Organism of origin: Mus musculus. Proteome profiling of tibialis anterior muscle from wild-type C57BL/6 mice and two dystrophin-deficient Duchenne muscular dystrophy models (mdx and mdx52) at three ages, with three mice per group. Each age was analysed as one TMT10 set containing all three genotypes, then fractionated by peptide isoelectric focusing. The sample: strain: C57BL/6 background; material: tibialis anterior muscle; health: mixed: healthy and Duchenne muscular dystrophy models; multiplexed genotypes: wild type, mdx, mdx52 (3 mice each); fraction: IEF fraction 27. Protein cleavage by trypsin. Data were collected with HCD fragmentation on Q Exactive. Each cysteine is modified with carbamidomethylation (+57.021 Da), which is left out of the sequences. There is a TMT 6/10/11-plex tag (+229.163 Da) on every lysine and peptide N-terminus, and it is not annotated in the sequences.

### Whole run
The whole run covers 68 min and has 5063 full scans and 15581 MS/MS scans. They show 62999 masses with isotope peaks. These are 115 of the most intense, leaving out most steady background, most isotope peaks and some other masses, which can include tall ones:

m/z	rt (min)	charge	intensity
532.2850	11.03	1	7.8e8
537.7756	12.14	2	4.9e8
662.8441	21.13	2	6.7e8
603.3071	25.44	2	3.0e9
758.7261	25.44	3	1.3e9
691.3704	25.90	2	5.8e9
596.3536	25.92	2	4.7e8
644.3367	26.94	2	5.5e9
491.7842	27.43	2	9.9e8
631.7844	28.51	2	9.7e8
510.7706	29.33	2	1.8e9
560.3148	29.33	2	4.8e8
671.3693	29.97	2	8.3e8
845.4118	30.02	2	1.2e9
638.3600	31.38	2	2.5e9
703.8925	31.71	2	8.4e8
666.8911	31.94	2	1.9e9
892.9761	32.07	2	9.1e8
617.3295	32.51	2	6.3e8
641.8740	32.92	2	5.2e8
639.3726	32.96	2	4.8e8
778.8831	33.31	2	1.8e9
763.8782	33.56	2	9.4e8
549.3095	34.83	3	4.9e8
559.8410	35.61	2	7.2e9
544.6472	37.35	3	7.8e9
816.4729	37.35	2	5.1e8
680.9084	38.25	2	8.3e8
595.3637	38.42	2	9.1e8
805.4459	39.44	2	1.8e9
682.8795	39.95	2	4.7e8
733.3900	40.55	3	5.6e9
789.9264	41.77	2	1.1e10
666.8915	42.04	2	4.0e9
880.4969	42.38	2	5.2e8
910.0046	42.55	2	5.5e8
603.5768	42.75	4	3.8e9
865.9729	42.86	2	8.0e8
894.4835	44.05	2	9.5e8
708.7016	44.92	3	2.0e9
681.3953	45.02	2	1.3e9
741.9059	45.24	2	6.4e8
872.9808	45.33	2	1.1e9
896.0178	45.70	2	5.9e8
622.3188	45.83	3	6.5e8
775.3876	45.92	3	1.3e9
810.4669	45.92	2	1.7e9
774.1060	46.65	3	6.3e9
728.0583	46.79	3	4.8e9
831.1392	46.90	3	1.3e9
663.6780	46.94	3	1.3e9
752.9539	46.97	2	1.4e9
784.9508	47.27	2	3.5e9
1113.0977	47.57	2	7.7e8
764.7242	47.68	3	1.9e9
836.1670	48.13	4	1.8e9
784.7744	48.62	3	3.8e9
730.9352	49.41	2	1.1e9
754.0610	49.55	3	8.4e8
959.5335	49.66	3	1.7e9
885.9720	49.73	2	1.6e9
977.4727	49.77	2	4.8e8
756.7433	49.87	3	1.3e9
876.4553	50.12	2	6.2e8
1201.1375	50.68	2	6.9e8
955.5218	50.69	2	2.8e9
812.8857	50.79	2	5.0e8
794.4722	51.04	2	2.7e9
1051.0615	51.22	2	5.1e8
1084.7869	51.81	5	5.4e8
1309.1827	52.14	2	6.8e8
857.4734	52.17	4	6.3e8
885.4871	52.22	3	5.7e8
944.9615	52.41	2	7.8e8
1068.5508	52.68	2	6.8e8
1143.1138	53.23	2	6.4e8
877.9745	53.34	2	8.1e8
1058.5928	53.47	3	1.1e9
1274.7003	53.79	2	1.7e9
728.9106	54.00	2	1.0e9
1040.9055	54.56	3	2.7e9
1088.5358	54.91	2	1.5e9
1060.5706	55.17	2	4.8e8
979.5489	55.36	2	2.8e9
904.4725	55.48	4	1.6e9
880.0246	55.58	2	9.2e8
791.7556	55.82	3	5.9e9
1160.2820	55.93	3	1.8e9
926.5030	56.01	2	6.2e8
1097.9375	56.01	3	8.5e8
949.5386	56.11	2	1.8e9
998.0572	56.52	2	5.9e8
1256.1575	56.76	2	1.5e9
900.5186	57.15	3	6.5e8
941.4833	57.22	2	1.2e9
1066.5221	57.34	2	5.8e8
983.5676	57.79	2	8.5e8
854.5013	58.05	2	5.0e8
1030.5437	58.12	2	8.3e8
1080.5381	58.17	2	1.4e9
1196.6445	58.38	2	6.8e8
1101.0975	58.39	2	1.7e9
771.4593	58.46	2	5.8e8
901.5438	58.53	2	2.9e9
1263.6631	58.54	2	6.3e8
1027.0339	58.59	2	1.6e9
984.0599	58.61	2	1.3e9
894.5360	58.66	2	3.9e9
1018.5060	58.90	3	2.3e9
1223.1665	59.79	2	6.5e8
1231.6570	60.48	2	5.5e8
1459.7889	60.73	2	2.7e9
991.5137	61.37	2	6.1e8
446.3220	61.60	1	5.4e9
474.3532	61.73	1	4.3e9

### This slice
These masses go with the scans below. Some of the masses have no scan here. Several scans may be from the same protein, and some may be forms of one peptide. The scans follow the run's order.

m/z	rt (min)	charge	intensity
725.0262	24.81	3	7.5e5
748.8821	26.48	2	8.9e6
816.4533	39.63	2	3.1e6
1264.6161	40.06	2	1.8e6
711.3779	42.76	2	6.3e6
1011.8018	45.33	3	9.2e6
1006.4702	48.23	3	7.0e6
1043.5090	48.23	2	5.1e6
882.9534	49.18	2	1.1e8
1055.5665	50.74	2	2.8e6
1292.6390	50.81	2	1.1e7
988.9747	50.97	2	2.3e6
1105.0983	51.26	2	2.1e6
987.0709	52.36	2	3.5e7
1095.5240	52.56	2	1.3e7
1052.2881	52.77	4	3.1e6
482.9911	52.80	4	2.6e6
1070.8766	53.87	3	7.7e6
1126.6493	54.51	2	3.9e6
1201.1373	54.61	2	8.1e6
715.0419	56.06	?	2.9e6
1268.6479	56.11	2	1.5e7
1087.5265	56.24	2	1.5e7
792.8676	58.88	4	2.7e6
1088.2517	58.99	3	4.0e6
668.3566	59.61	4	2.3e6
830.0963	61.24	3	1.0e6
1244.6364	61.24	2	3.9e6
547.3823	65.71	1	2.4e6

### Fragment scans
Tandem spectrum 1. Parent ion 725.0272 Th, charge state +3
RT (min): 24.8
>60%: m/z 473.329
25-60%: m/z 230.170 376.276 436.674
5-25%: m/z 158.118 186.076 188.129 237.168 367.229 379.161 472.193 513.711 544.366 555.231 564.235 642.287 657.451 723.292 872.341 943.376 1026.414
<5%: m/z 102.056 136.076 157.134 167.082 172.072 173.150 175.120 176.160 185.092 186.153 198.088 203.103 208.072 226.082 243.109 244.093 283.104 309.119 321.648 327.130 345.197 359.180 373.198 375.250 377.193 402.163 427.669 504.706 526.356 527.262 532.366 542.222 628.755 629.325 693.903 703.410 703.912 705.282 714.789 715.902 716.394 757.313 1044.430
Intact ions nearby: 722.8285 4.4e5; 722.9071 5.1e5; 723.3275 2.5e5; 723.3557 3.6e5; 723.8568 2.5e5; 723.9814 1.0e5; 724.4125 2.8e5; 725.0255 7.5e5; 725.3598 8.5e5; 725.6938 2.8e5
Possible peptides:
1) HCDDDATTENGALAPK	confident
Protein: Zinc finger protein 24 (Znf24, Q91VN1)
Ions assigned: 473.329: y2; 376.276: y1; 230.170: cleaved tag; 436.674: b5^2+; 544.366: y3; 872.341: b5; 472.193: b6^2+; 943.376: b6; 513.711: b7-18^2+; 379.161: b4^2+; 723.292: b11^2+; 657.451: y4; 237.168: y2^2+; 367.229: b1; 642.287: b3; 564.235: b8-18^2+; 1026.414: b7-18; 1044.430: b7; 321.648: b3^2+; 757.313: b4; 226.082: internal EN-18; 628.755: b9-18^2+; 427.669: b5-18^2+; 185.092: internal TT-18; 172.072: internal NG; 527.262: b2; 402.163: internal TENG; 102.056: immonium E; 244.093: internal EN; 243.109: internal NGA; 203.103: internal TT; 526.356: y3-18

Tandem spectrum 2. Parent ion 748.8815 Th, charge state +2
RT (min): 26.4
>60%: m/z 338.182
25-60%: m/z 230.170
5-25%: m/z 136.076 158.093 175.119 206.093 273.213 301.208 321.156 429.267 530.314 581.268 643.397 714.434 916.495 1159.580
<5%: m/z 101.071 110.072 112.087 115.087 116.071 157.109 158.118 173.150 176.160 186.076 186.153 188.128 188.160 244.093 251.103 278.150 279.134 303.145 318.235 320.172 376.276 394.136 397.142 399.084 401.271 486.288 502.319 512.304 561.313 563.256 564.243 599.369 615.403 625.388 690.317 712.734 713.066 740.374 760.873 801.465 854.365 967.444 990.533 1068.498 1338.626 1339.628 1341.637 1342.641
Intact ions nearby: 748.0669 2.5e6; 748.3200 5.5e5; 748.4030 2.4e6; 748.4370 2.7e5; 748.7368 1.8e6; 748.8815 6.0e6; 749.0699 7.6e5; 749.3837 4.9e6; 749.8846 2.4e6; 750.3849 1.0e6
Possible peptides:
1) AQTLASDQDYR	confident
Protein: Nebulin-related-anchoring protein (Nrap, Q80XB4)
Ions assigned: 338.182: y2; 230.170: cleaved tag; 175.119: y1; 301.208: b1; 530.314: b3; 429.267: b2; 643.397: b4; 136.076: immonium Y; 581.268: y4; 321.156: y2-17; 714.434: b5; 916.495: b7; 273.213: a1; 158.093: y1-17; 1159.580: b9; 502.319: a3; 401.271: a2; 801.465: b6; 615.403: a4; 512.304: b3-18; 112.087: immonium R-17; 854.365: y7; 244.093: internal DQ; 625.388: b4-18; 157.109: y1-18; 740.374: prec-17^2+; 564.243: y4-17; 1068.498: y9; 967.444: y8; 101.071: immonium Q; 563.256: y4-18; 320.172: y2-18

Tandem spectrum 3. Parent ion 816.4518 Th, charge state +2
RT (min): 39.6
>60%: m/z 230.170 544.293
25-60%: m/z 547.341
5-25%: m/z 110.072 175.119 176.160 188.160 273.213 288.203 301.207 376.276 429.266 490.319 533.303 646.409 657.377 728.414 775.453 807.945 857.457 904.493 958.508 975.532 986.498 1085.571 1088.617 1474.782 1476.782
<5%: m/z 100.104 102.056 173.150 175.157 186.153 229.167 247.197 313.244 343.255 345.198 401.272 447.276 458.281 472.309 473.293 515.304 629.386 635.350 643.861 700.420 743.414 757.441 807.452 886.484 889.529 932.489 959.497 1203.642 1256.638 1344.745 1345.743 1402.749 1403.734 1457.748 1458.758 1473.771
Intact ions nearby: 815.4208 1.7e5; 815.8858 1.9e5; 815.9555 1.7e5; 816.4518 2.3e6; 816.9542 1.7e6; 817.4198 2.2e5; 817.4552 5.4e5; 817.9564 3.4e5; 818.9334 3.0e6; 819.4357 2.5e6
Possible peptides:
1) AQDLAEEVGNK	confident
Protein: 43 kDa receptor-associated protein of the synapse (Rapsn, P12672)
Ions assigned: 230.170: cleaved tag; 544.293: b3; 547.341: y3; 376.276: y1; 301.207: b1; 657.377: b4; 273.213: a1; 646.409: y4; 986.498: b7; 429.266: b2; 857.457: b6; 728.414: b5; 1088.617: y8; 975.532: y7; 490.319: y2; 775.453: y5; 904.493: y6; 807.945: prec-17^2+; 1085.571: b8; 958.508: y7-17; 629.386: y4-17; 401.272: a2; 807.452: prec-18^2+; 472.309: y2-18; 473.293: y2-17; 757.441: y5-18; 1203.642: y9; 886.484: y6-18; 700.420: a5; 102.056: immonium E; 1256.638: b10

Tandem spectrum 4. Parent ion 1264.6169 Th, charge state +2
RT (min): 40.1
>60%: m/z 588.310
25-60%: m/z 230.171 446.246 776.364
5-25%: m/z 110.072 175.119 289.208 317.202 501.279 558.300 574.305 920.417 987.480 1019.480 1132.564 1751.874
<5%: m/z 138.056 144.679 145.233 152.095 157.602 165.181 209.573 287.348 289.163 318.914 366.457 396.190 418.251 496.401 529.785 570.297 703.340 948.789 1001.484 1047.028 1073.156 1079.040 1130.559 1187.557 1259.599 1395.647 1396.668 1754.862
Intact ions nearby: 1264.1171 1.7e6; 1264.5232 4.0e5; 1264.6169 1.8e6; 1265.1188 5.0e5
Possible peptides:
1) SEQSN(+0.98)GSVLHEAAAAAADSPAGTR picked at isotope +1	probable
Protein: Junctophilin-1 (Jph1, Q9ET80)
Ions assigned: 588.310: y6; 230.171: cleaved tag; 446.246: b2; 776.364: b5; 175.119: y1; 501.279: y5; 574.305: b3; 317.202: b1; 1019.480: b8; 110.072: immonium H; 289.208: a1; 920.417: b7; 1751.874: y19; 1132.564: b9; 987.480: y11; 703.340: y7; 570.297: y6-18; 418.251: a2; 1001.484: b8-18

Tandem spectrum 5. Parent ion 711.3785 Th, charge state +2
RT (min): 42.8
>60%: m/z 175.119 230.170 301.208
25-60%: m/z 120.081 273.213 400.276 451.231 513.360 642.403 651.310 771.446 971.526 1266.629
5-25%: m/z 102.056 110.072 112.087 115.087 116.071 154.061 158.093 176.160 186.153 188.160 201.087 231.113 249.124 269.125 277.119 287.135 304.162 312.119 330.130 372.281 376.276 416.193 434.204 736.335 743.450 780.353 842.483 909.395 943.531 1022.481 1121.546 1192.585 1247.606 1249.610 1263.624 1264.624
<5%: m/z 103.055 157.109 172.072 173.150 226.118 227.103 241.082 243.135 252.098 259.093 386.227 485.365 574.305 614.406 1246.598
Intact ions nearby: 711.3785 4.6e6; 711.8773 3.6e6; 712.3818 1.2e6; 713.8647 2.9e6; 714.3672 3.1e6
Possible peptides:
1) AVLEEAEFQ(+0.98)R	confident
Protein: Myomesin 2 (Myom2, Q14BI5)
Ions assigned: 230.170: cleaved tag; 175.119: y1; 301.208: b1; 400.276: b2; 120.081: immonium F; 642.403: b4; 771.446: b5; 273.213: a1; 451.231: y3; 513.360: b3; 651.310: y5; 971.526: b7; 842.483: b6; 372.281: a2; 158.093: y1-17; 102.056: immonium E; 277.119: internal EF; 1022.481: y8; 249.124: internal EF-28; 780.353: y6; 1121.546: y9; 112.087: immonium R-17; 434.204: y3-17; 287.135: y2-17; 201.087: internal EA; 909.395: y7; 743.450: a5; 304.162: y2; 330.130: internal EEA; 943.531: a7; 312.119: internal EEA-18; 243.135: internal LE; 614.406: a4; 259.093: internal EE; 157.109: y1-18; 485.365: a3; 241.082: internal EE-18

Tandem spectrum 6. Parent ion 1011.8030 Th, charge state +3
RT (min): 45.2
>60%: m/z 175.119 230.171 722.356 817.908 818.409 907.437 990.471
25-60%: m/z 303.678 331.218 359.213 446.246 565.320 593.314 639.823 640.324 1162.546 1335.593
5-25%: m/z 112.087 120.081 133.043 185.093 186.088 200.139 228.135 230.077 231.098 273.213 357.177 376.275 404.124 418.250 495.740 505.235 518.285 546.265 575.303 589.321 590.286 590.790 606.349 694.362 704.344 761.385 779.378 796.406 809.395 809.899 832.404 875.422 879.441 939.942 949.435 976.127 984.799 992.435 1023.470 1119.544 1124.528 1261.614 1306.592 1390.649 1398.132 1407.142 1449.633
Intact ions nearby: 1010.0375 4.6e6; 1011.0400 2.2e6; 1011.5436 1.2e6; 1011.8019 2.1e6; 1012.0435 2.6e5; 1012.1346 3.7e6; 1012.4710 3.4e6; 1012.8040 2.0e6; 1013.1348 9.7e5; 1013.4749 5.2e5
Possible peptides:
1) ESFEGQM(+15.99)TEDNIEVGICNEAGFRR	confident
Protein: Proteasome subunit alpha type-2 (Psma2, P49722)
Ions assigned: 818.409: y14^2+ 13C; 990.471: y17^2+; 230.171: cleaved tag; 722.356: b4; 907.437: b6; 817.908: y14^2+; 175.119: y1; 359.213: b1; 593.314: b3; 640.324: y11^2+ 13C; 639.823: y11^2+; 446.246: b2; 331.218: y2; 303.678: y5^2+; 565.320: a3; 1162.546: y10-17; 1335.593: b10-64; 779.378: b5; 809.899: y14-17^2+ 13C; 992.435: y8-17; 809.395: y14-17^2+; 879.441: a6; 694.362: a4; 120.081: immonium F; 606.349: y5; 589.321: y5-17; 112.087: immonium R-17; 228.135: internal NI; 418.250: a2; 518.285: y4-17; 1261.614: y11-17; 590.790: y10^2+ 13C; 875.422: y15^2+; 1390.649: y12-17; 230.077: internal DN; 200.139: internal NI-28; 186.088: internal GQ; 939.942: y16^2+; 832.404: y7-17; 590.286: y10^2+; 1449.633: b11-64; 133.043: immonium C(cam); 575.303: b3-18; 231.098: internal TE; 505.235: y8^2+; 357.177: internal NIE; 704.344: y12^2+; 404.124: internal CNE

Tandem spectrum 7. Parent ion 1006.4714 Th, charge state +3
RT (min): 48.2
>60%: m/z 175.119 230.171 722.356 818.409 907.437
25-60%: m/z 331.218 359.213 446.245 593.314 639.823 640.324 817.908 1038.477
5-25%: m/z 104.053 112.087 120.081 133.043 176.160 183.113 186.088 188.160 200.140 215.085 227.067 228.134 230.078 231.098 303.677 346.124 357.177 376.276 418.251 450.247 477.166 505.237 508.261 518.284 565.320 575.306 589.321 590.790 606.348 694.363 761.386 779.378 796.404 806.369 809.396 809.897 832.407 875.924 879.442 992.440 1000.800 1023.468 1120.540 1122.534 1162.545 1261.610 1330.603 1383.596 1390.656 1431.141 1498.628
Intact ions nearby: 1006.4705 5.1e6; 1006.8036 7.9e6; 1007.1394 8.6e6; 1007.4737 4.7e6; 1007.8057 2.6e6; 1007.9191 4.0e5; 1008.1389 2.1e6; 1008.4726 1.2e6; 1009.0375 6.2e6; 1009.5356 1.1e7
Against scan 6, this peptide measures about 15.99 Da lighter. The peaks in common include that scan's b6, y1, y2, y5, y5^2+, y8^2+, y11^2+ and y14^2+.
Possible peptides:
1) ESFEGQMTEDNIEVGICNEAGFRR	confident
Protein: Proteasome subunit alpha type-2 (Psma2, P49722)
Ions assigned: 907.437: b6; 230.171: cleaved tag; 175.119: y1; 818.409: y14^2+ 13C; 722.356: b4; 817.908: y14^2+; 359.213: b1; 593.314: b3; 331.218: y2; 446.245: b2; 640.324: y11^2+ 13C; 639.823: y11^2+; 1038.477: b7; 120.081: immonium F; 1162.545: y10-17; 779.378: b5; 303.677: y5^2+; 992.440: y8-17; 589.321: y5-17; 200.140: internal NI-28; 1383.596: b10; 565.320: a3; 809.897: y14-17^2+ 13C; 112.087: immonium R-17; 879.442: a6; 518.284: y4-17; 606.348: y5; 694.363: a4; 228.134: internal NI; 186.088: internal GQ; 231.098: internal TE; 418.251: a2; 346.124: internal TED; 230.078: internal DN; 1261.610: y11-17; 357.177: internal NIE; 809.396: y14-17^2+; 1390.656: y12-17; 133.043: immonium C(cam); 104.053: immonium M; 832.407: y7-17; 1000.800: prec-17^3+; 477.166: internal MTED; 505.237: y8^2+; 575.306: b3-18

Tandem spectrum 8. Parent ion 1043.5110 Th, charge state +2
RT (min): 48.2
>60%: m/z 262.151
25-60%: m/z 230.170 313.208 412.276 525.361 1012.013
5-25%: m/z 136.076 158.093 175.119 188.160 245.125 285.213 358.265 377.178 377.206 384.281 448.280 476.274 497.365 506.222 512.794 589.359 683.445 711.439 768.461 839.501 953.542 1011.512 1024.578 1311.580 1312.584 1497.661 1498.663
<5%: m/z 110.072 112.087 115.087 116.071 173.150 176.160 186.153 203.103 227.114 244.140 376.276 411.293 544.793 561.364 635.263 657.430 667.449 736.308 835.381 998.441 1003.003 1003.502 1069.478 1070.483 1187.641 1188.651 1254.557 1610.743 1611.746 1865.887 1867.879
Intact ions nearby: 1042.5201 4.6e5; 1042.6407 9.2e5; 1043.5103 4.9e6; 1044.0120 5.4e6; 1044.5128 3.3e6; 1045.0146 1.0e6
Possible peptides:
1) M(+15.99)VIWGANAYVTEEDSR	confident
Protein: Serine hydrolase BPHL (Bphl, Q8R164)
Ions assigned: 262.151: y2; 412.276: b2-64; 230.170: cleaved tag; 525.361: b3-64; 1012.013: prec-64^2+ 13C; 377.206: b1; 1011.512: prec-64^2+; 476.274: b2; 175.119: y1; 1312.584: y12 13C; 1498.663: y13 13C; 158.093: y1-17; 1497.661: y13; 1311.580: y12; 711.439: b4-64; 768.461: b5-64; 377.178: y3; 589.359: b3; 245.125: y2-17; 506.222: y4; 1024.578: b8-64; 136.076: immonium Y; 448.280: a2; 953.542: b7-64; 839.501: b6-64; 112.087: immonium R-17; 1611.746: y14 13C; 244.140: y2-18; 736.308: y6; 1610.743: y14; 835.381: y7; 1188.651: b9-64 13C; 635.263: y5; 998.441: y8; 1070.483: y9 13C; 1069.478: y9; 561.364: a3; 1254.557: y11; 1187.641: b9-64

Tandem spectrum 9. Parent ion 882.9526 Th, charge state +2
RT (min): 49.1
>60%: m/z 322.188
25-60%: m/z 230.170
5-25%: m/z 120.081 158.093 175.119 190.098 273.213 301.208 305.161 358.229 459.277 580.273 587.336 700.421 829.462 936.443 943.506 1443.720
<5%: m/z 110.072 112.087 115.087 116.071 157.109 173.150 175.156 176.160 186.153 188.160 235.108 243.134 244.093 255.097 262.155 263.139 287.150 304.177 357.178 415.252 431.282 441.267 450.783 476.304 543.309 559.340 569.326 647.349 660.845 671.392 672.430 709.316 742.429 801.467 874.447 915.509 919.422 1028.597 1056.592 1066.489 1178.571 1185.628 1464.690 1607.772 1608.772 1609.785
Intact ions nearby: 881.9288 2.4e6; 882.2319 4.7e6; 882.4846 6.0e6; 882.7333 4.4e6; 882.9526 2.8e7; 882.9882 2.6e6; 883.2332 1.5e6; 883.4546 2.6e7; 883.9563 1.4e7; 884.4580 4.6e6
Possible peptides: no confident match

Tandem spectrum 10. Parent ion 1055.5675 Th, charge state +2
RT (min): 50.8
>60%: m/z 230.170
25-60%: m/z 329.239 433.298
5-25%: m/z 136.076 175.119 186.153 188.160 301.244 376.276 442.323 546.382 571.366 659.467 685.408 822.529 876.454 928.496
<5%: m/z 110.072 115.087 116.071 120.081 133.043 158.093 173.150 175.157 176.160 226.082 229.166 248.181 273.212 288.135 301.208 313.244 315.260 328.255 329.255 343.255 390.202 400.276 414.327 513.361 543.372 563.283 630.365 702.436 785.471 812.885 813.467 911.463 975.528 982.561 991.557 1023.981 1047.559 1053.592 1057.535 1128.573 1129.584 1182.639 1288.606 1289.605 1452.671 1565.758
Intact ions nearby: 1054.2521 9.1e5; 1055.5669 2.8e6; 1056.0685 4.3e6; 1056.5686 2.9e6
Possible peptides:
1) VIENQDEACYILGK	confident
Protein: Neurobeachin like 1 (Nbeal1, E9PYP2)
Ions assigned: 230.170: cleaved tag; 329.239: b1; 433.298: y2; 301.244: a1; 376.276: y1; 546.382: y3; 442.323: b2; 571.366: b3; 928.496: b6; 659.467: y4; 685.408: b4; 136.076: immonium Y; 822.529: y5; 414.327: a2; 813.467: b5; 1053.592: y7; 1057.535: b7; 982.561: y6; 1182.639: y8; 543.372: a3; 1289.605: b9 13C; 1129.584: b8 13C; 1128.573: b8; 1288.606: b9; 785.471: a5; 133.043: immonium C(cam); 911.463: b6-17

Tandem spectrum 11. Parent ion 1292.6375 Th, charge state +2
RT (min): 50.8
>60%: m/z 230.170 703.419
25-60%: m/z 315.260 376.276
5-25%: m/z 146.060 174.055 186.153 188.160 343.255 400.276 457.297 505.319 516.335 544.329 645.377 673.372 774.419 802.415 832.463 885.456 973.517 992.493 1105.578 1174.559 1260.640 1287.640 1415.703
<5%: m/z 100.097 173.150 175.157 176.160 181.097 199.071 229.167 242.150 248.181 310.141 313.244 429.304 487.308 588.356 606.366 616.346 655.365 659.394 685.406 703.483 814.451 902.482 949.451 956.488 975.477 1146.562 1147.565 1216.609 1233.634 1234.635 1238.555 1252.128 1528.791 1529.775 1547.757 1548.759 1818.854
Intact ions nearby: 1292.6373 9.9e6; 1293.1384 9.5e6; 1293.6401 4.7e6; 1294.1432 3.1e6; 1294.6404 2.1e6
Possible peptides:
1) IGGSEEM(+15.99)AW(+31.99)LQICEPTEK	probable
Protein: Myomesin 2 (Myom2, Q14BI5)
Ions assigned: 230.170: cleaved tag; 703.419: y4; 376.276: y1; 315.260: a1; 802.415: b6; 343.255: b1; 673.372: b5; 992.493: y6; 505.319: y2; 400.276: b2; 544.329: b4; 645.377: a5; 774.419: a6; 885.456: b7-64; 516.335: a4; 457.297: b3; 1260.640: prec-64^2+; 832.463: y5; 1415.703: b11-64; 1287.640: b10-64; 1105.578: y7; 1174.559: b9-64; 814.451: y5-18; 956.488: b8-64; 606.366: y3; 685.406: y4-18; 487.308: y2-18; 949.451: b7; 1216.609: y8-17; 1234.635: y8 13C; 1233.634: y8; 1548.759: y10-17 13C; 1547.757: y10-17; 1238.555: b9; 429.304: a3; 242.150: internal LQ; 588.356: y3-18; 655.365: b5-18; 1528.791: b12-64

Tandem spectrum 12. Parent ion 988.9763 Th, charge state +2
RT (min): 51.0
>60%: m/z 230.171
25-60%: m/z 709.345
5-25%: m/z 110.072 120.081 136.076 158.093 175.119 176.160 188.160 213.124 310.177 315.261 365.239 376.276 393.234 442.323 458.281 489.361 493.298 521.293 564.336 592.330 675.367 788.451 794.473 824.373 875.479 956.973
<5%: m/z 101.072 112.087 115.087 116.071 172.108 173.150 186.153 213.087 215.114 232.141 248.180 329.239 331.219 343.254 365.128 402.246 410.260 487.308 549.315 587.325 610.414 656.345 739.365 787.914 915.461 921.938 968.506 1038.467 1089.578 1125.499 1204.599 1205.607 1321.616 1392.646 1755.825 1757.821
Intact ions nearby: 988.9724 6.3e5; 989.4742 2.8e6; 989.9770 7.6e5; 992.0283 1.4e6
Possible peptides:
1) YQAM(+15.99)LSVDDCFGLGR	confident
Protein: procollagen-proline 4-dioxygenase (P4ha2, Q5SX75)
Ions assigned: 230.171: cleaved tag; 709.345: y6; 393.234: b1; 521.293: b2; 824.373: y7; 592.330: b3; 365.239: a1; 956.973: prec-64^2+; 675.367: b4-64; 120.081: immonium F; 175.119: y1; 493.298: a2; 875.479: b6-64; 158.093: y1-17; 564.336: a3; 788.451: b5-64; 136.076: immonium Y; 402.246: y4; 1205.607: b9-64 13C; 215.114: y2-17; 365.128: internal CFG; 1204.599: b9-64; 1089.578: b8-64; 1125.499: y10; 549.315: y5; 232.141: y2; 1321.616: y12-64; 1038.467: y9; 739.365: b4; 112.087: immonium R-17; 101.072: immonium Q

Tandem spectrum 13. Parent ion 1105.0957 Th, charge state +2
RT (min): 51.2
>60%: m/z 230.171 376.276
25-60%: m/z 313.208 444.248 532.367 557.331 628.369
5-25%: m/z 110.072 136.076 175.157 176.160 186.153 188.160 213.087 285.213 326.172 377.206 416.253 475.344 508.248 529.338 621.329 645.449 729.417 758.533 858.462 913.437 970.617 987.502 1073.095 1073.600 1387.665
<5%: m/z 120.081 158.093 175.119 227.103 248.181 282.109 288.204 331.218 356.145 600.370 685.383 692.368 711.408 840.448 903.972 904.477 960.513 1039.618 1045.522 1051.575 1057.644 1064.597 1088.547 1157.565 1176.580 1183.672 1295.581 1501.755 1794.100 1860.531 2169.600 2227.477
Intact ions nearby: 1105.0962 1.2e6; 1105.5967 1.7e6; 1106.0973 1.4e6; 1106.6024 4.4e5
Possible peptides:
1) M(+15.99)MLATEETSPDLIGVK	confident
Protein: Dystonin (Dst, Q91ZU6)
Ions assigned: 230.171: cleaved tag; 376.276: y1; 532.367: y3; 444.248: b2-64; 557.331: b3-64; 628.369: b4-64; 758.533: y5; 645.449: y4; 987.502: b7-64; 970.617: y7; 475.344: y2; 1073.600: prec-64^2+ 13C; 858.462: b6-64; 377.206: b1; 729.417: b5-64; 621.329: b3; 508.248: b2; 1073.095: prec-64^2+; 326.172: internal PDL; 1387.665: b11-64; 1088.547: b8-64; 1057.644: y8; 692.368: b4

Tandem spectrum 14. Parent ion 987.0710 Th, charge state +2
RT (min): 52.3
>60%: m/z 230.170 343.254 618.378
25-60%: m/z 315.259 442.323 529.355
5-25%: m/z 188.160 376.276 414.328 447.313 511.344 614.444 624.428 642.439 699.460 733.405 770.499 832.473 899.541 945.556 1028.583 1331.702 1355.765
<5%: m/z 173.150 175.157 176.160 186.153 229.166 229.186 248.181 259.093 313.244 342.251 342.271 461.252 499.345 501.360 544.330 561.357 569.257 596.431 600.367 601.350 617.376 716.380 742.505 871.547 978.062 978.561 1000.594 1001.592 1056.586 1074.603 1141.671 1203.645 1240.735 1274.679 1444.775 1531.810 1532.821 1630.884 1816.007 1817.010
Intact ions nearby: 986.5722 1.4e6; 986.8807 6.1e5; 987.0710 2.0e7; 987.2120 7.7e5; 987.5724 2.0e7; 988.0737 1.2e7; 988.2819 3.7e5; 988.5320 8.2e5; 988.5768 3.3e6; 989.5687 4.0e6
Possible peptides:
1) LVSIGAEEIVDGNAK	confident
Protein: Alpha-actinin-4 (Actn4, P57780)
Ions assigned: 230.170: cleaved tag; 343.254: b1; 618.378: y4; 529.355: b3; 442.323: b2; 315.259: a1; 376.276: y1; 699.460: b5; 447.313: y2; 511.344: b3-18; 733.405: y5; 1028.583: b8; 832.473: y6; 642.439: b4; 624.428: b4-18; 414.328: a2; 1331.702: y11; 899.541: b7; 770.499: b6; 614.444: a4; 945.556: y7; 1355.765: b11; 1141.671: b9; 501.360: a3; 561.357: y3; 1074.603: y8; 978.561: prec-17^2+; 1532.821: y13 13C; 1531.810: y13; 1203.645: y9; 259.093: internal EE; 601.350: y4-17; 1630.884: y14; 978.062: prec-18^2+; 1274.679: y10; 1240.735: b10; 1444.775: y12; 716.380: y5-17; 600.367: y4-18; 1056.586: y8-18; 1001.592: a8 13C; 1000.594: a8; 742.505: a6; 544.330: y3-17; 871.547: a7

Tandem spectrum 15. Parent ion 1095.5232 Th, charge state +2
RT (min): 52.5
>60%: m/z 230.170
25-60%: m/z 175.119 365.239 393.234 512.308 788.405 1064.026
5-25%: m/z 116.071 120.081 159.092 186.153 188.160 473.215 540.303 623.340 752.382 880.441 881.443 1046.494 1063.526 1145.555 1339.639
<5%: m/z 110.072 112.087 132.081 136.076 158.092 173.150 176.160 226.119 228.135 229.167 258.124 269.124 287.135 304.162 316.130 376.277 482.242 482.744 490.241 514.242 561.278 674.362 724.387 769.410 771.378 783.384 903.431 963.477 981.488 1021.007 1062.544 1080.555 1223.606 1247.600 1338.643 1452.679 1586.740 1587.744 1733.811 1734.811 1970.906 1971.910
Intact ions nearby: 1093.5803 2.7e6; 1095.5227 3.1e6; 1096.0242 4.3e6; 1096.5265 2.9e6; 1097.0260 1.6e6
Possible peptides:
1) YFM(+15.99)EQTVE(+14.02)DNLAWER	probable
Protein: Myomesin 2 (Myom2, Q14BI5)
Ions assigned: 230.170: cleaved tag; 393.234: b1; 365.239: a1; 788.405: y6; 175.119: y1; 512.308: a2; 1064.026: prec-64^2+ 13C; 540.303: b2; 1063.526: prec-64^2+; 159.092: immonium W; 623.340: b3-64; 752.382: b4-64; 881.443: b5-64 13C; 880.441: b5-64; 473.215: y3-17; 1339.639: b9-64 13C; 1046.494: y8; 120.081: immonium F; 1145.555: y9; 981.488: b6-64; 561.278: y4; 771.378: y6-17; 1734.811: y14-64 13C; 490.241: y3; 1338.643: b9-64; 1587.744: y13-64 13C; 136.076: immonium Y; 158.092: y1-17; 287.135: y2-17; 258.124: internal AW; 1080.555: b7-64; 304.162: y2; 674.362: y5; 316.130: internal WE; 112.087: immonium R-17; 903.431: y7; 228.135: internal NL; 1733.811: y14-64; 1452.679: b10-64; 1586.740: y13-64

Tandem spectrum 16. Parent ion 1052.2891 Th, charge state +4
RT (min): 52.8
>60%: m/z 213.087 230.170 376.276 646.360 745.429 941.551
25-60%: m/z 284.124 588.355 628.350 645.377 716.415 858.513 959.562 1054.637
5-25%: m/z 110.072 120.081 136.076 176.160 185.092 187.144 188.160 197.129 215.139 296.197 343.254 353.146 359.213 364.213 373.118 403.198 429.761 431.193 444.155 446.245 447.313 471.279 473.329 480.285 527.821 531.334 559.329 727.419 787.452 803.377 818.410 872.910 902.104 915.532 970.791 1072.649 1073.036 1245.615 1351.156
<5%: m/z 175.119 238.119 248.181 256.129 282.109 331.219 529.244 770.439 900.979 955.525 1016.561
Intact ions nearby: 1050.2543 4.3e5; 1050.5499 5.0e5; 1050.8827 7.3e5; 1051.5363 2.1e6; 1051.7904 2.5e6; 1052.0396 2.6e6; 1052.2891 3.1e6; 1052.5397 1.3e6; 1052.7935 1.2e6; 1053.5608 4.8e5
Possible peptides:
1) ESLSVLTIPDAFPDCALSEEKHECSAAAAGPDK picked at isotope +3	confident
Protein: Dystonin (Dst, Q91ZU6)
Ions assigned: 376.276: y1; 941.551: b7-18; 745.429: b5; 230.170: cleaved tag; 646.360: b4; 213.087: internal PD; 284.124: internal PDA; 645.377: y4; 858.513: b6; 628.350: b4-18; 959.562: b7; 1054.637: b8-18; 716.415: y5; 588.355: y3; 559.329: b3; 197.129: internal LT-18; 727.419: b5-18; 787.452: y6; 185.092: internal PD-28; 120.081: immonium F; 446.245: b2; 359.213: b1; 215.139: internal LT; 444.155: internal PDCA; 1351.156: y21^2+; 1072.649: b8; 373.118: internal PDC; 110.072: immonium H; 531.334: a3; 431.193: internal PDAF; 1073.036: y16^2+; 187.144: internal LT-28; 1016.561: y9; 331.219: a1

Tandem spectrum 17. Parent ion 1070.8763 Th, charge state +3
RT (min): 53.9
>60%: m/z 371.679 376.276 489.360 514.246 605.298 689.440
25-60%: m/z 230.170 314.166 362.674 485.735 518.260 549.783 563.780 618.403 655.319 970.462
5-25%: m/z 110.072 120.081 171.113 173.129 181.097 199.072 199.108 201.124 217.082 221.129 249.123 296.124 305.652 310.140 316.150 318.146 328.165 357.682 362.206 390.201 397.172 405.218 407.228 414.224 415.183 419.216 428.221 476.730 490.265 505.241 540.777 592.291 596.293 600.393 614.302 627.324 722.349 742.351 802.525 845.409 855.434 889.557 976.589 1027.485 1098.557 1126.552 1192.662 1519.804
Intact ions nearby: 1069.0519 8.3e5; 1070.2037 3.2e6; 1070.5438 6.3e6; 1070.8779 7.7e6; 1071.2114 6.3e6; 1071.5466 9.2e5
Possible peptides:
1) CQHSLDGVTFSLDPTESESSIAELK picked at isotope +2	confident
Protein: Dystonin (Dst, Q91ZU6)
Ions assigned: 514.246: b7^2+; 376.276: y1; 689.440: y4; 605.298: b9-18^2+; 489.360: y2; 371.679: b4^2+; 485.735: b6^2+; 230.170: cleaved tag; 655.319: b3; 618.403: y3; 518.260: b2; 362.674: b4-18^2+; 970.462: b6; 563.780: b8^2+; 390.201: b1; 976.589: y7; 328.165: b3^2+; 110.072: immonium H; 802.525: y5; 889.557: y6; 742.351: b4; 181.097: internal PT-18; 419.216: b5-18^2+; 120.081: immonium F; 221.129: internal TF-28; 627.324: a3; 201.124: internal SL; 173.129: internal SL-28; 722.349: b11-18^2+; 428.221: b5^2+; 476.730: b6-18^2+; 1126.552: b8; 199.108: internal PT; 614.302: b9^2+; 505.241: b7-18^2+; 1027.485: b7; 855.434: b5; 1192.662: y9; 316.150: internal SLD; 171.113: internal PT-28; 249.123: internal TF; 362.206: a1; 490.265: a2; 600.393: y3-18; 1519.804: y12; 217.082: internal ES; 1098.557: a8; 845.409: b13^2+; 415.183: internal PTES; 199.072: internal ES-18

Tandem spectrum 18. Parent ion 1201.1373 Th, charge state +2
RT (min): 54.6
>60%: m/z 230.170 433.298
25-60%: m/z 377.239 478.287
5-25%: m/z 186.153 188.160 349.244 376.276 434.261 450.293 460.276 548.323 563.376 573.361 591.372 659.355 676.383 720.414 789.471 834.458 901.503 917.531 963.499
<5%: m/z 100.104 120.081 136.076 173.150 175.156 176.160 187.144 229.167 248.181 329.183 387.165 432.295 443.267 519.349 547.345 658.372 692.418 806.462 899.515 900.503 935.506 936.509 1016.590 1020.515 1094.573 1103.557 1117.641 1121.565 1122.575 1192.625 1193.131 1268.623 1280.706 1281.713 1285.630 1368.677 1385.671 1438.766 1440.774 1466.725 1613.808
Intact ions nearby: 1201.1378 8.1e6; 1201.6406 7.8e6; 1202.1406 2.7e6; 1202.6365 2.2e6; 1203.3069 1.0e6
Possible peptides:
1) FTIENEGTYTVQIQDGK	confident
Protein: Myomesin 2 (Myom2, Q14BI5)
Ions assigned: 433.298: y2; 230.170: cleaved tag; 478.287: b2; 377.239: b1; 720.414: b4; 349.244: a1; 591.372: b3; 548.323: y3; 676.383: y4; 376.276: y1; 563.376: a3; 834.458: b5; 789.471: y5; 450.293: a2; 460.276: b2-18; 573.361: b3-18; 963.499: b6; 917.531: y6; 659.355: y4-17; 901.503: y6-17 13C; 900.503: y6-17; 899.515: y6-18; 692.418: a4; 1117.641: y8; 136.076: immonium Y; 1020.515: b7; 1016.590: y7; 1193.131: prec-17^2+ 13C; 1103.557: b8-18; 1438.766: y11; 658.372: y4-18; 1192.625: prec-17^2+; 806.462: a5; 935.506: a6; 120.081: immonium F; 1122.575: b8 13C; 1121.565: b8; 1281.713: y9 13C; 1280.706: y9; 1466.725: b11-18; 1385.671: b10; 329.183: internal TVQ

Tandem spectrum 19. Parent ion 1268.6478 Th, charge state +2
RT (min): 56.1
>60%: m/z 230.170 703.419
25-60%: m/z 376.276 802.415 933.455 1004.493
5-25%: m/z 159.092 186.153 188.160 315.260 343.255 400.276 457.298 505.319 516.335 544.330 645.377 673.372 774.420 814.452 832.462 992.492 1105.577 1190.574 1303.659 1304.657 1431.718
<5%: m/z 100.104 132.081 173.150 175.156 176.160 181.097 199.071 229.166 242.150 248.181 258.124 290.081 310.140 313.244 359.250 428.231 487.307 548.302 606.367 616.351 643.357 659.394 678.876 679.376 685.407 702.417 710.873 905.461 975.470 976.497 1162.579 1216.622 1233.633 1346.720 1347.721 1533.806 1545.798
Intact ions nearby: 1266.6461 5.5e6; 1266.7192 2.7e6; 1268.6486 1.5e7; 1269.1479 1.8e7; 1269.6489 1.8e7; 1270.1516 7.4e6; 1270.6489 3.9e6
Relative to scan 11, this peptide measures about 47.98 Da lighter. Recurring here: that scan's y1, y2, y3, y4, y5, y6, y7 and y8. Shifted by that mass: that scan's b9 to 1190.574.
Possible peptides:
1) IGGSEEMAWLQICEPTEK	confident
Protein: Myomesin 2 (Myom2, Q14BI5)
Ions assigned: 230.170: cleaved tag; 703.419: y4; 376.276: y1; 802.415: b6; 1004.493: b8; 933.455: b7; 315.260: a1; 343.255: b1; 673.372: b5; 505.319: y2; 992.492: y6; 159.092: immonium W; 774.420: a6; 645.377: a5; 544.330: b4; 1190.574: b9; 457.298: b3; 400.276: b2; 1105.577: y7; 832.462: y5; 516.335: a4; 1304.657: b10 13C; 1303.659: b10; 814.452: y5-18; 1431.718: b11; 905.461: a7; 606.367: y3; 976.497: a8; 1162.579: a9; 685.407: y4-18; 1233.633: y8; 487.307: y2-18; 1347.721: y9 13C; 1346.720: y9; 975.470: y6-17; 242.150: internal LQ; 290.081: internal CE; 359.250: y1-17; 258.124: internal AW; 428.231: internal WLQ

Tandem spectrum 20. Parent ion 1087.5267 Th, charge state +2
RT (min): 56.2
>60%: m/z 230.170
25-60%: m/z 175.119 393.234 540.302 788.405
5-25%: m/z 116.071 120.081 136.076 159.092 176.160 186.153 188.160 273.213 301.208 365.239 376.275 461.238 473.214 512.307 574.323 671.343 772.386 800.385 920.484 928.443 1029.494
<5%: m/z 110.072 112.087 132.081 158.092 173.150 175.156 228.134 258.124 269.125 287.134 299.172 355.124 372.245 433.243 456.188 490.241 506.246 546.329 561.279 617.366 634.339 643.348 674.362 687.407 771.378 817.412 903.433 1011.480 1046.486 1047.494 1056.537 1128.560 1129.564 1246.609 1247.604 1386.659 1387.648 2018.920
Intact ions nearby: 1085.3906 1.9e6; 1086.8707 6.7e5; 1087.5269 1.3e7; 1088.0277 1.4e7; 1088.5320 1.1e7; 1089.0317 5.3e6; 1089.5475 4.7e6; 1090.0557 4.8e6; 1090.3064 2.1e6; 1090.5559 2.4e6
Compared with scan 15, the neutral mass is about 15.99 Da lighter. Recurring here: that scan's b2, y1, y3, y4, y5, y6, y7 and y8.
Possible peptides:
1) YFMEQTVE(+14.02)DNLAWER	probable
Protein: Myomesin 2 (Myom2, Q14BI5)
Ions assigned: 230.170: cleaved tag; 393.234: b1; 788.405: y6; 175.119: y1; 540.302: b2; 365.239: a1; 800.385: b4; 671.343: b3; 512.307: a2; 159.092: immonium W; 928.443: b5; 120.081: immonium F; 772.386: a4; 136.076: immonium Y; 1029.494: b6; 473.214: y3-17; 561.279: y4; 299.172: internal NLA; 158.092: y1-17; 228.134: internal NL; 643.348: a3; 490.241: y3; 1011.480: b6-18; 1247.604: y10 13C; 771.378: y6-17; 112.087: immonium R-17; 1047.494: y8 13C; 674.362: y5; 1129.564: b7 13C; 258.124: internal AW; 1046.486: y8; 1128.560: b7; 287.134: y2-17; 1246.609: y10; 903.433: y7

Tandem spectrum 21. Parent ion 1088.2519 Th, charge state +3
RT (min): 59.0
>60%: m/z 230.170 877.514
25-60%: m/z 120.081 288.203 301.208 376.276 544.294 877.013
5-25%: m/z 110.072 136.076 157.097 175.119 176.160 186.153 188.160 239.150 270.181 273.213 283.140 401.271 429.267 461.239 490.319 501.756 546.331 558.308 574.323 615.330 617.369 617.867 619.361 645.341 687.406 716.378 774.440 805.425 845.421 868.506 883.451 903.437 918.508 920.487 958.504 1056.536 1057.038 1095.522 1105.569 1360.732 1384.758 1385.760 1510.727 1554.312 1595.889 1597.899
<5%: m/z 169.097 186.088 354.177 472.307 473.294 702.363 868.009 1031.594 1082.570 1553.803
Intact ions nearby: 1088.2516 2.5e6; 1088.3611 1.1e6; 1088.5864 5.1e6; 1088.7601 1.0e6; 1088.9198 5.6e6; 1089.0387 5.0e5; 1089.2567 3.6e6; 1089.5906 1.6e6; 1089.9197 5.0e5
Possible peptides:
1) AQDTAELFFE(+14.02)DVRLPANALLGEENK	likely
2) AQDTAELFFED(+14.02)VRLPANALLGEENK	unlikely
Same sequence; the site is what is uncertain.
Protein: Long-chain specific acyl-CoA dehydrogenase, mitochondrial (Acadl, P51174)
Ions assigned (first sequence): 230.170: cleaved tag; 877.514: y14^2+ 13C; 877.013: y14^2+; 544.294: b3; 301.208: b1; 120.081: immonium F; 376.276: y1; 845.421: b6; 273.213: a1; 958.504: b7; 429.267: b2; 490.319: y2; 805.425: y5; 461.239: internal AELF; 619.361: y3; 1510.727: b11; 716.378: b5; 883.451: b13^2+; 645.341: b4; 1385.760: y11 13C; 918.508: y6; 868.506: y14-17^2+; 1384.758: y11; 1105.569: b8; 401.271: a2; 283.140: internal PAN; 868.009: y14-18^2+; 1082.570: prec-17^3+; 473.294: y2-17; 1031.594: y7; 169.097: internal PA; 472.307: y2-18; 354.177: internal PANA; 186.088: internal AN

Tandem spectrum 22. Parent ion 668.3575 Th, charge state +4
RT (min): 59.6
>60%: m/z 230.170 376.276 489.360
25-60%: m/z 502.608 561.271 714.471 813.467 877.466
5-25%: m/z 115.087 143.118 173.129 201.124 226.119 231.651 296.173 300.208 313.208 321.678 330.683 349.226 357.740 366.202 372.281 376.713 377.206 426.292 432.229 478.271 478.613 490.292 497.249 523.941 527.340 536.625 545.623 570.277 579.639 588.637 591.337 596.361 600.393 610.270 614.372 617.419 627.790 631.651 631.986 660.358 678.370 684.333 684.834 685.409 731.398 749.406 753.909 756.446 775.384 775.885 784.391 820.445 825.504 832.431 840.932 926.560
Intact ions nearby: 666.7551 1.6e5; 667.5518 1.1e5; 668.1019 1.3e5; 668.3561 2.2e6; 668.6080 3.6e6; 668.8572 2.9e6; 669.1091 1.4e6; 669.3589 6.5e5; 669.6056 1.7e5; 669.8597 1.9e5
Possible peptides:
1) M(+15.99)ITSAAGIISLLDEEEPQLK plus a potassium ion in place of a proton (+37.956 Da), site not determined	probable
Protein: 26S proteasome non-ATPase regulatory subunit 1 (Psmd1, Q3TXS7)
Ions assigned: 376.276: y1; 230.170: cleaved tag; 489.360: y2; 813.467: b7-64; 877.466: b7; 714.471: y4; 561.271: y7-18^2+; 784.391: y11^2+; 749.406: b5; 600.393: y3-17; 685.409: b5-64; 226.119: internal PQ; 614.372: b4-64; 617.419: y3; 377.206: b1; 678.370: b4; 756.446: b6-64; 357.740: y4^2+; 660.358: b4-18; 349.226: y4-17^2+; 490.292: b2; 825.504: y5-18; 426.292: b2-64; 731.398: b5-18; 840.932: y12^2+; 775.885: y11-17^2+; 684.834: y9^2+ 13C; 591.337: b3; 684.333: y9^2+; 527.340: b3-64; 820.445: b6; 832.431: y12-17^2+; 173.129: internal IS-28; 201.124: internal IS; 570.277: y7^2+; 627.790: y8^2+; 497.249: y6-17^2+; 775.384: y11-18^2+

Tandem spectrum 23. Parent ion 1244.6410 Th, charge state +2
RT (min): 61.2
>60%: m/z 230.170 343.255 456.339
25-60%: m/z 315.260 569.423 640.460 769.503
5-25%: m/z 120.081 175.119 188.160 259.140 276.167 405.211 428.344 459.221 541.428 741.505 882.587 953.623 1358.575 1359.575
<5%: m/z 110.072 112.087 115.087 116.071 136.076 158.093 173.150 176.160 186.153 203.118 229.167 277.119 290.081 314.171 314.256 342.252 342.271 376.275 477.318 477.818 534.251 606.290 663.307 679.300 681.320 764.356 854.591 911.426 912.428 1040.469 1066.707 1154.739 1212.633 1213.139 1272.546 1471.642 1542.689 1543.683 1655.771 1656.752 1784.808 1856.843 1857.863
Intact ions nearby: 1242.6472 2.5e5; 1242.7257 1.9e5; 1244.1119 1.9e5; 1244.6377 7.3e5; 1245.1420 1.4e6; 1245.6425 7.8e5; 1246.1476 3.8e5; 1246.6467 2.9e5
Possible peptides:
1) LLIAELAISACEFM(+15.99)FEETR	confident
Protein: Long-chain specific acyl-CoA dehydrogenase, mitochondrial (Acadl, P51174)
Ions assigned: 230.170: cleaved tag; 343.255: b1; 456.339: b2; 569.423: b3; 769.503: b5; 315.260: a1; 640.460: b4; 882.587: b6; 276.167: y2; 953.623: b7; 175.119: y1; 428.344: a2; 541.428: a3; 1359.575: y11-64 13C; 405.211: y3; 1358.575: y11-64; 120.081: immonium F; 259.140: y2-17; 741.505: a5; 1066.707: b8; 1543.683: y13-64 13C; 158.093: y1-17; 912.428: y7-64 13C; 911.426: y7-64; 314.171: internal IAE; 1542.689: y13-64; 663.307: y5-18; 681.320: y5; 112.087: immonium R-17; 764.356: y6-64; 290.081: internal CE; 1655.771: y14-64; 1040.469: y8-64; 854.591: a6; 1784.808: y15-64; 277.119: internal EF; 534.251: y4; 1212.633: prec-64^2+

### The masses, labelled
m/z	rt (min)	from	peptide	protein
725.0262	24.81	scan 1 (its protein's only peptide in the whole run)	HCDDDATTENGALAPK	Znf24 (rests on one peptide)
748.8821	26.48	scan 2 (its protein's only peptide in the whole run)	AQTLASDQDYR	Nrap (rests on one peptide)
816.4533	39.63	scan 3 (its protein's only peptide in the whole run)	AQDLAEEVGNK	Rapsn (rests on one peptide)
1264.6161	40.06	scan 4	SEQSN(+0.98)GSVLHEAAAAAADSPAGTR picked at isotope +1	Jph1
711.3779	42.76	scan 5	AVLEEAEFQ(+0.98)R	Myom2
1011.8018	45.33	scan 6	ESFEGQM(+15.99)TEDNIEVGICNEAGFRR	Psma2
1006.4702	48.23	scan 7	ESFEGQMTEDNIEVGICNEAGFRR	Psma2
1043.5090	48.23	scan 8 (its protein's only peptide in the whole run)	M(+15.99)VIWGANAYVTEEDSR	Bphl (rests on one peptide)
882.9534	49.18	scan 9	unlabelled	-
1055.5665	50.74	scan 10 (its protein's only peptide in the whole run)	VIENQDEACYILGK	Nbeal1 (rests on one peptide)
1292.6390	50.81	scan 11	IGGSEEM(+15.99)AW(+31.99)LQICEPTEK	Myom2
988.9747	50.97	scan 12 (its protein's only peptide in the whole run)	YQAM(+15.99)LSVDDCFGLGR	P4ha2 (rests on one peptide)
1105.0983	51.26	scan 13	M(+15.99)MLATEETSPDLIGVK	Dst
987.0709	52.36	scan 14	LVSIGAEEIVDGNAK	Actn4
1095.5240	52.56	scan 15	YFM(+15.99)EQTVE(+14.02)DNLAWER	Myom2
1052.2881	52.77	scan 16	ESLSVLTIPDAFPDCALSEEKHECSAAAAGPDK picked at isotope +3	Dst
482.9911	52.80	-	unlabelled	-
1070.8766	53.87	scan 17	CQHSLDGVTFSLDPTESESSIAELK picked at isotope +2	Dst
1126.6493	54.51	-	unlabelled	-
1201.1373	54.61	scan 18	FTIENEGTYTVQIQDGK	Myom2
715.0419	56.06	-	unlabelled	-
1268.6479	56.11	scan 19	IGGSEEMAWLQICEPTEK	Myom2
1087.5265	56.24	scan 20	YFMEQTVE(+14.02)DNLAWER	Myom2
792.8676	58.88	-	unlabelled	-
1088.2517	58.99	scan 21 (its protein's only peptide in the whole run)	AQDTAELFFE(+14.02)DVRLPANALLGEENK (site uncertain)	Acadl (rests on one peptide)
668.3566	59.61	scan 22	M(+15.99)ITSAAGIISLLDEEEPQLK + a potassium ion in place of a proton (+37.956 Da) (site open)	Psmd1
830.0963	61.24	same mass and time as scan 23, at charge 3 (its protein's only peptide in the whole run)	LLIAELAISACEFM(+15.99)FEETR	Acadl (rests on one peptide)
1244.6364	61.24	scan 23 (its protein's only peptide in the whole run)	LLIAELAISACEFM(+15.99)FEETR	Acadl (rests on one peptide)
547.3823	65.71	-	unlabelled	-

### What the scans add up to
- Scans 5, 11, 15, 18, 19 and 20: 4 peptides of Myomesin 2 (Myom2, Q14BI5). These scans cover residues 129-143, 1080-1096, 1112-1121 and 1279-1296 of its 1463 residues.
- Scans 13, 16 and 17: 3 peptides of Dystonin (Dst, Q91ZU6). These scans cover residues 2036-2068, 4905-4929 and 5168-5183 of its 7393 residues.
- Scans 21 and 23: 2 peptides of Long-chain specific acyl-CoA dehydrogenase, mitochondrial (Acadl, P51174). These scans cover residues 255-279 and 293-311 of its 430 residues.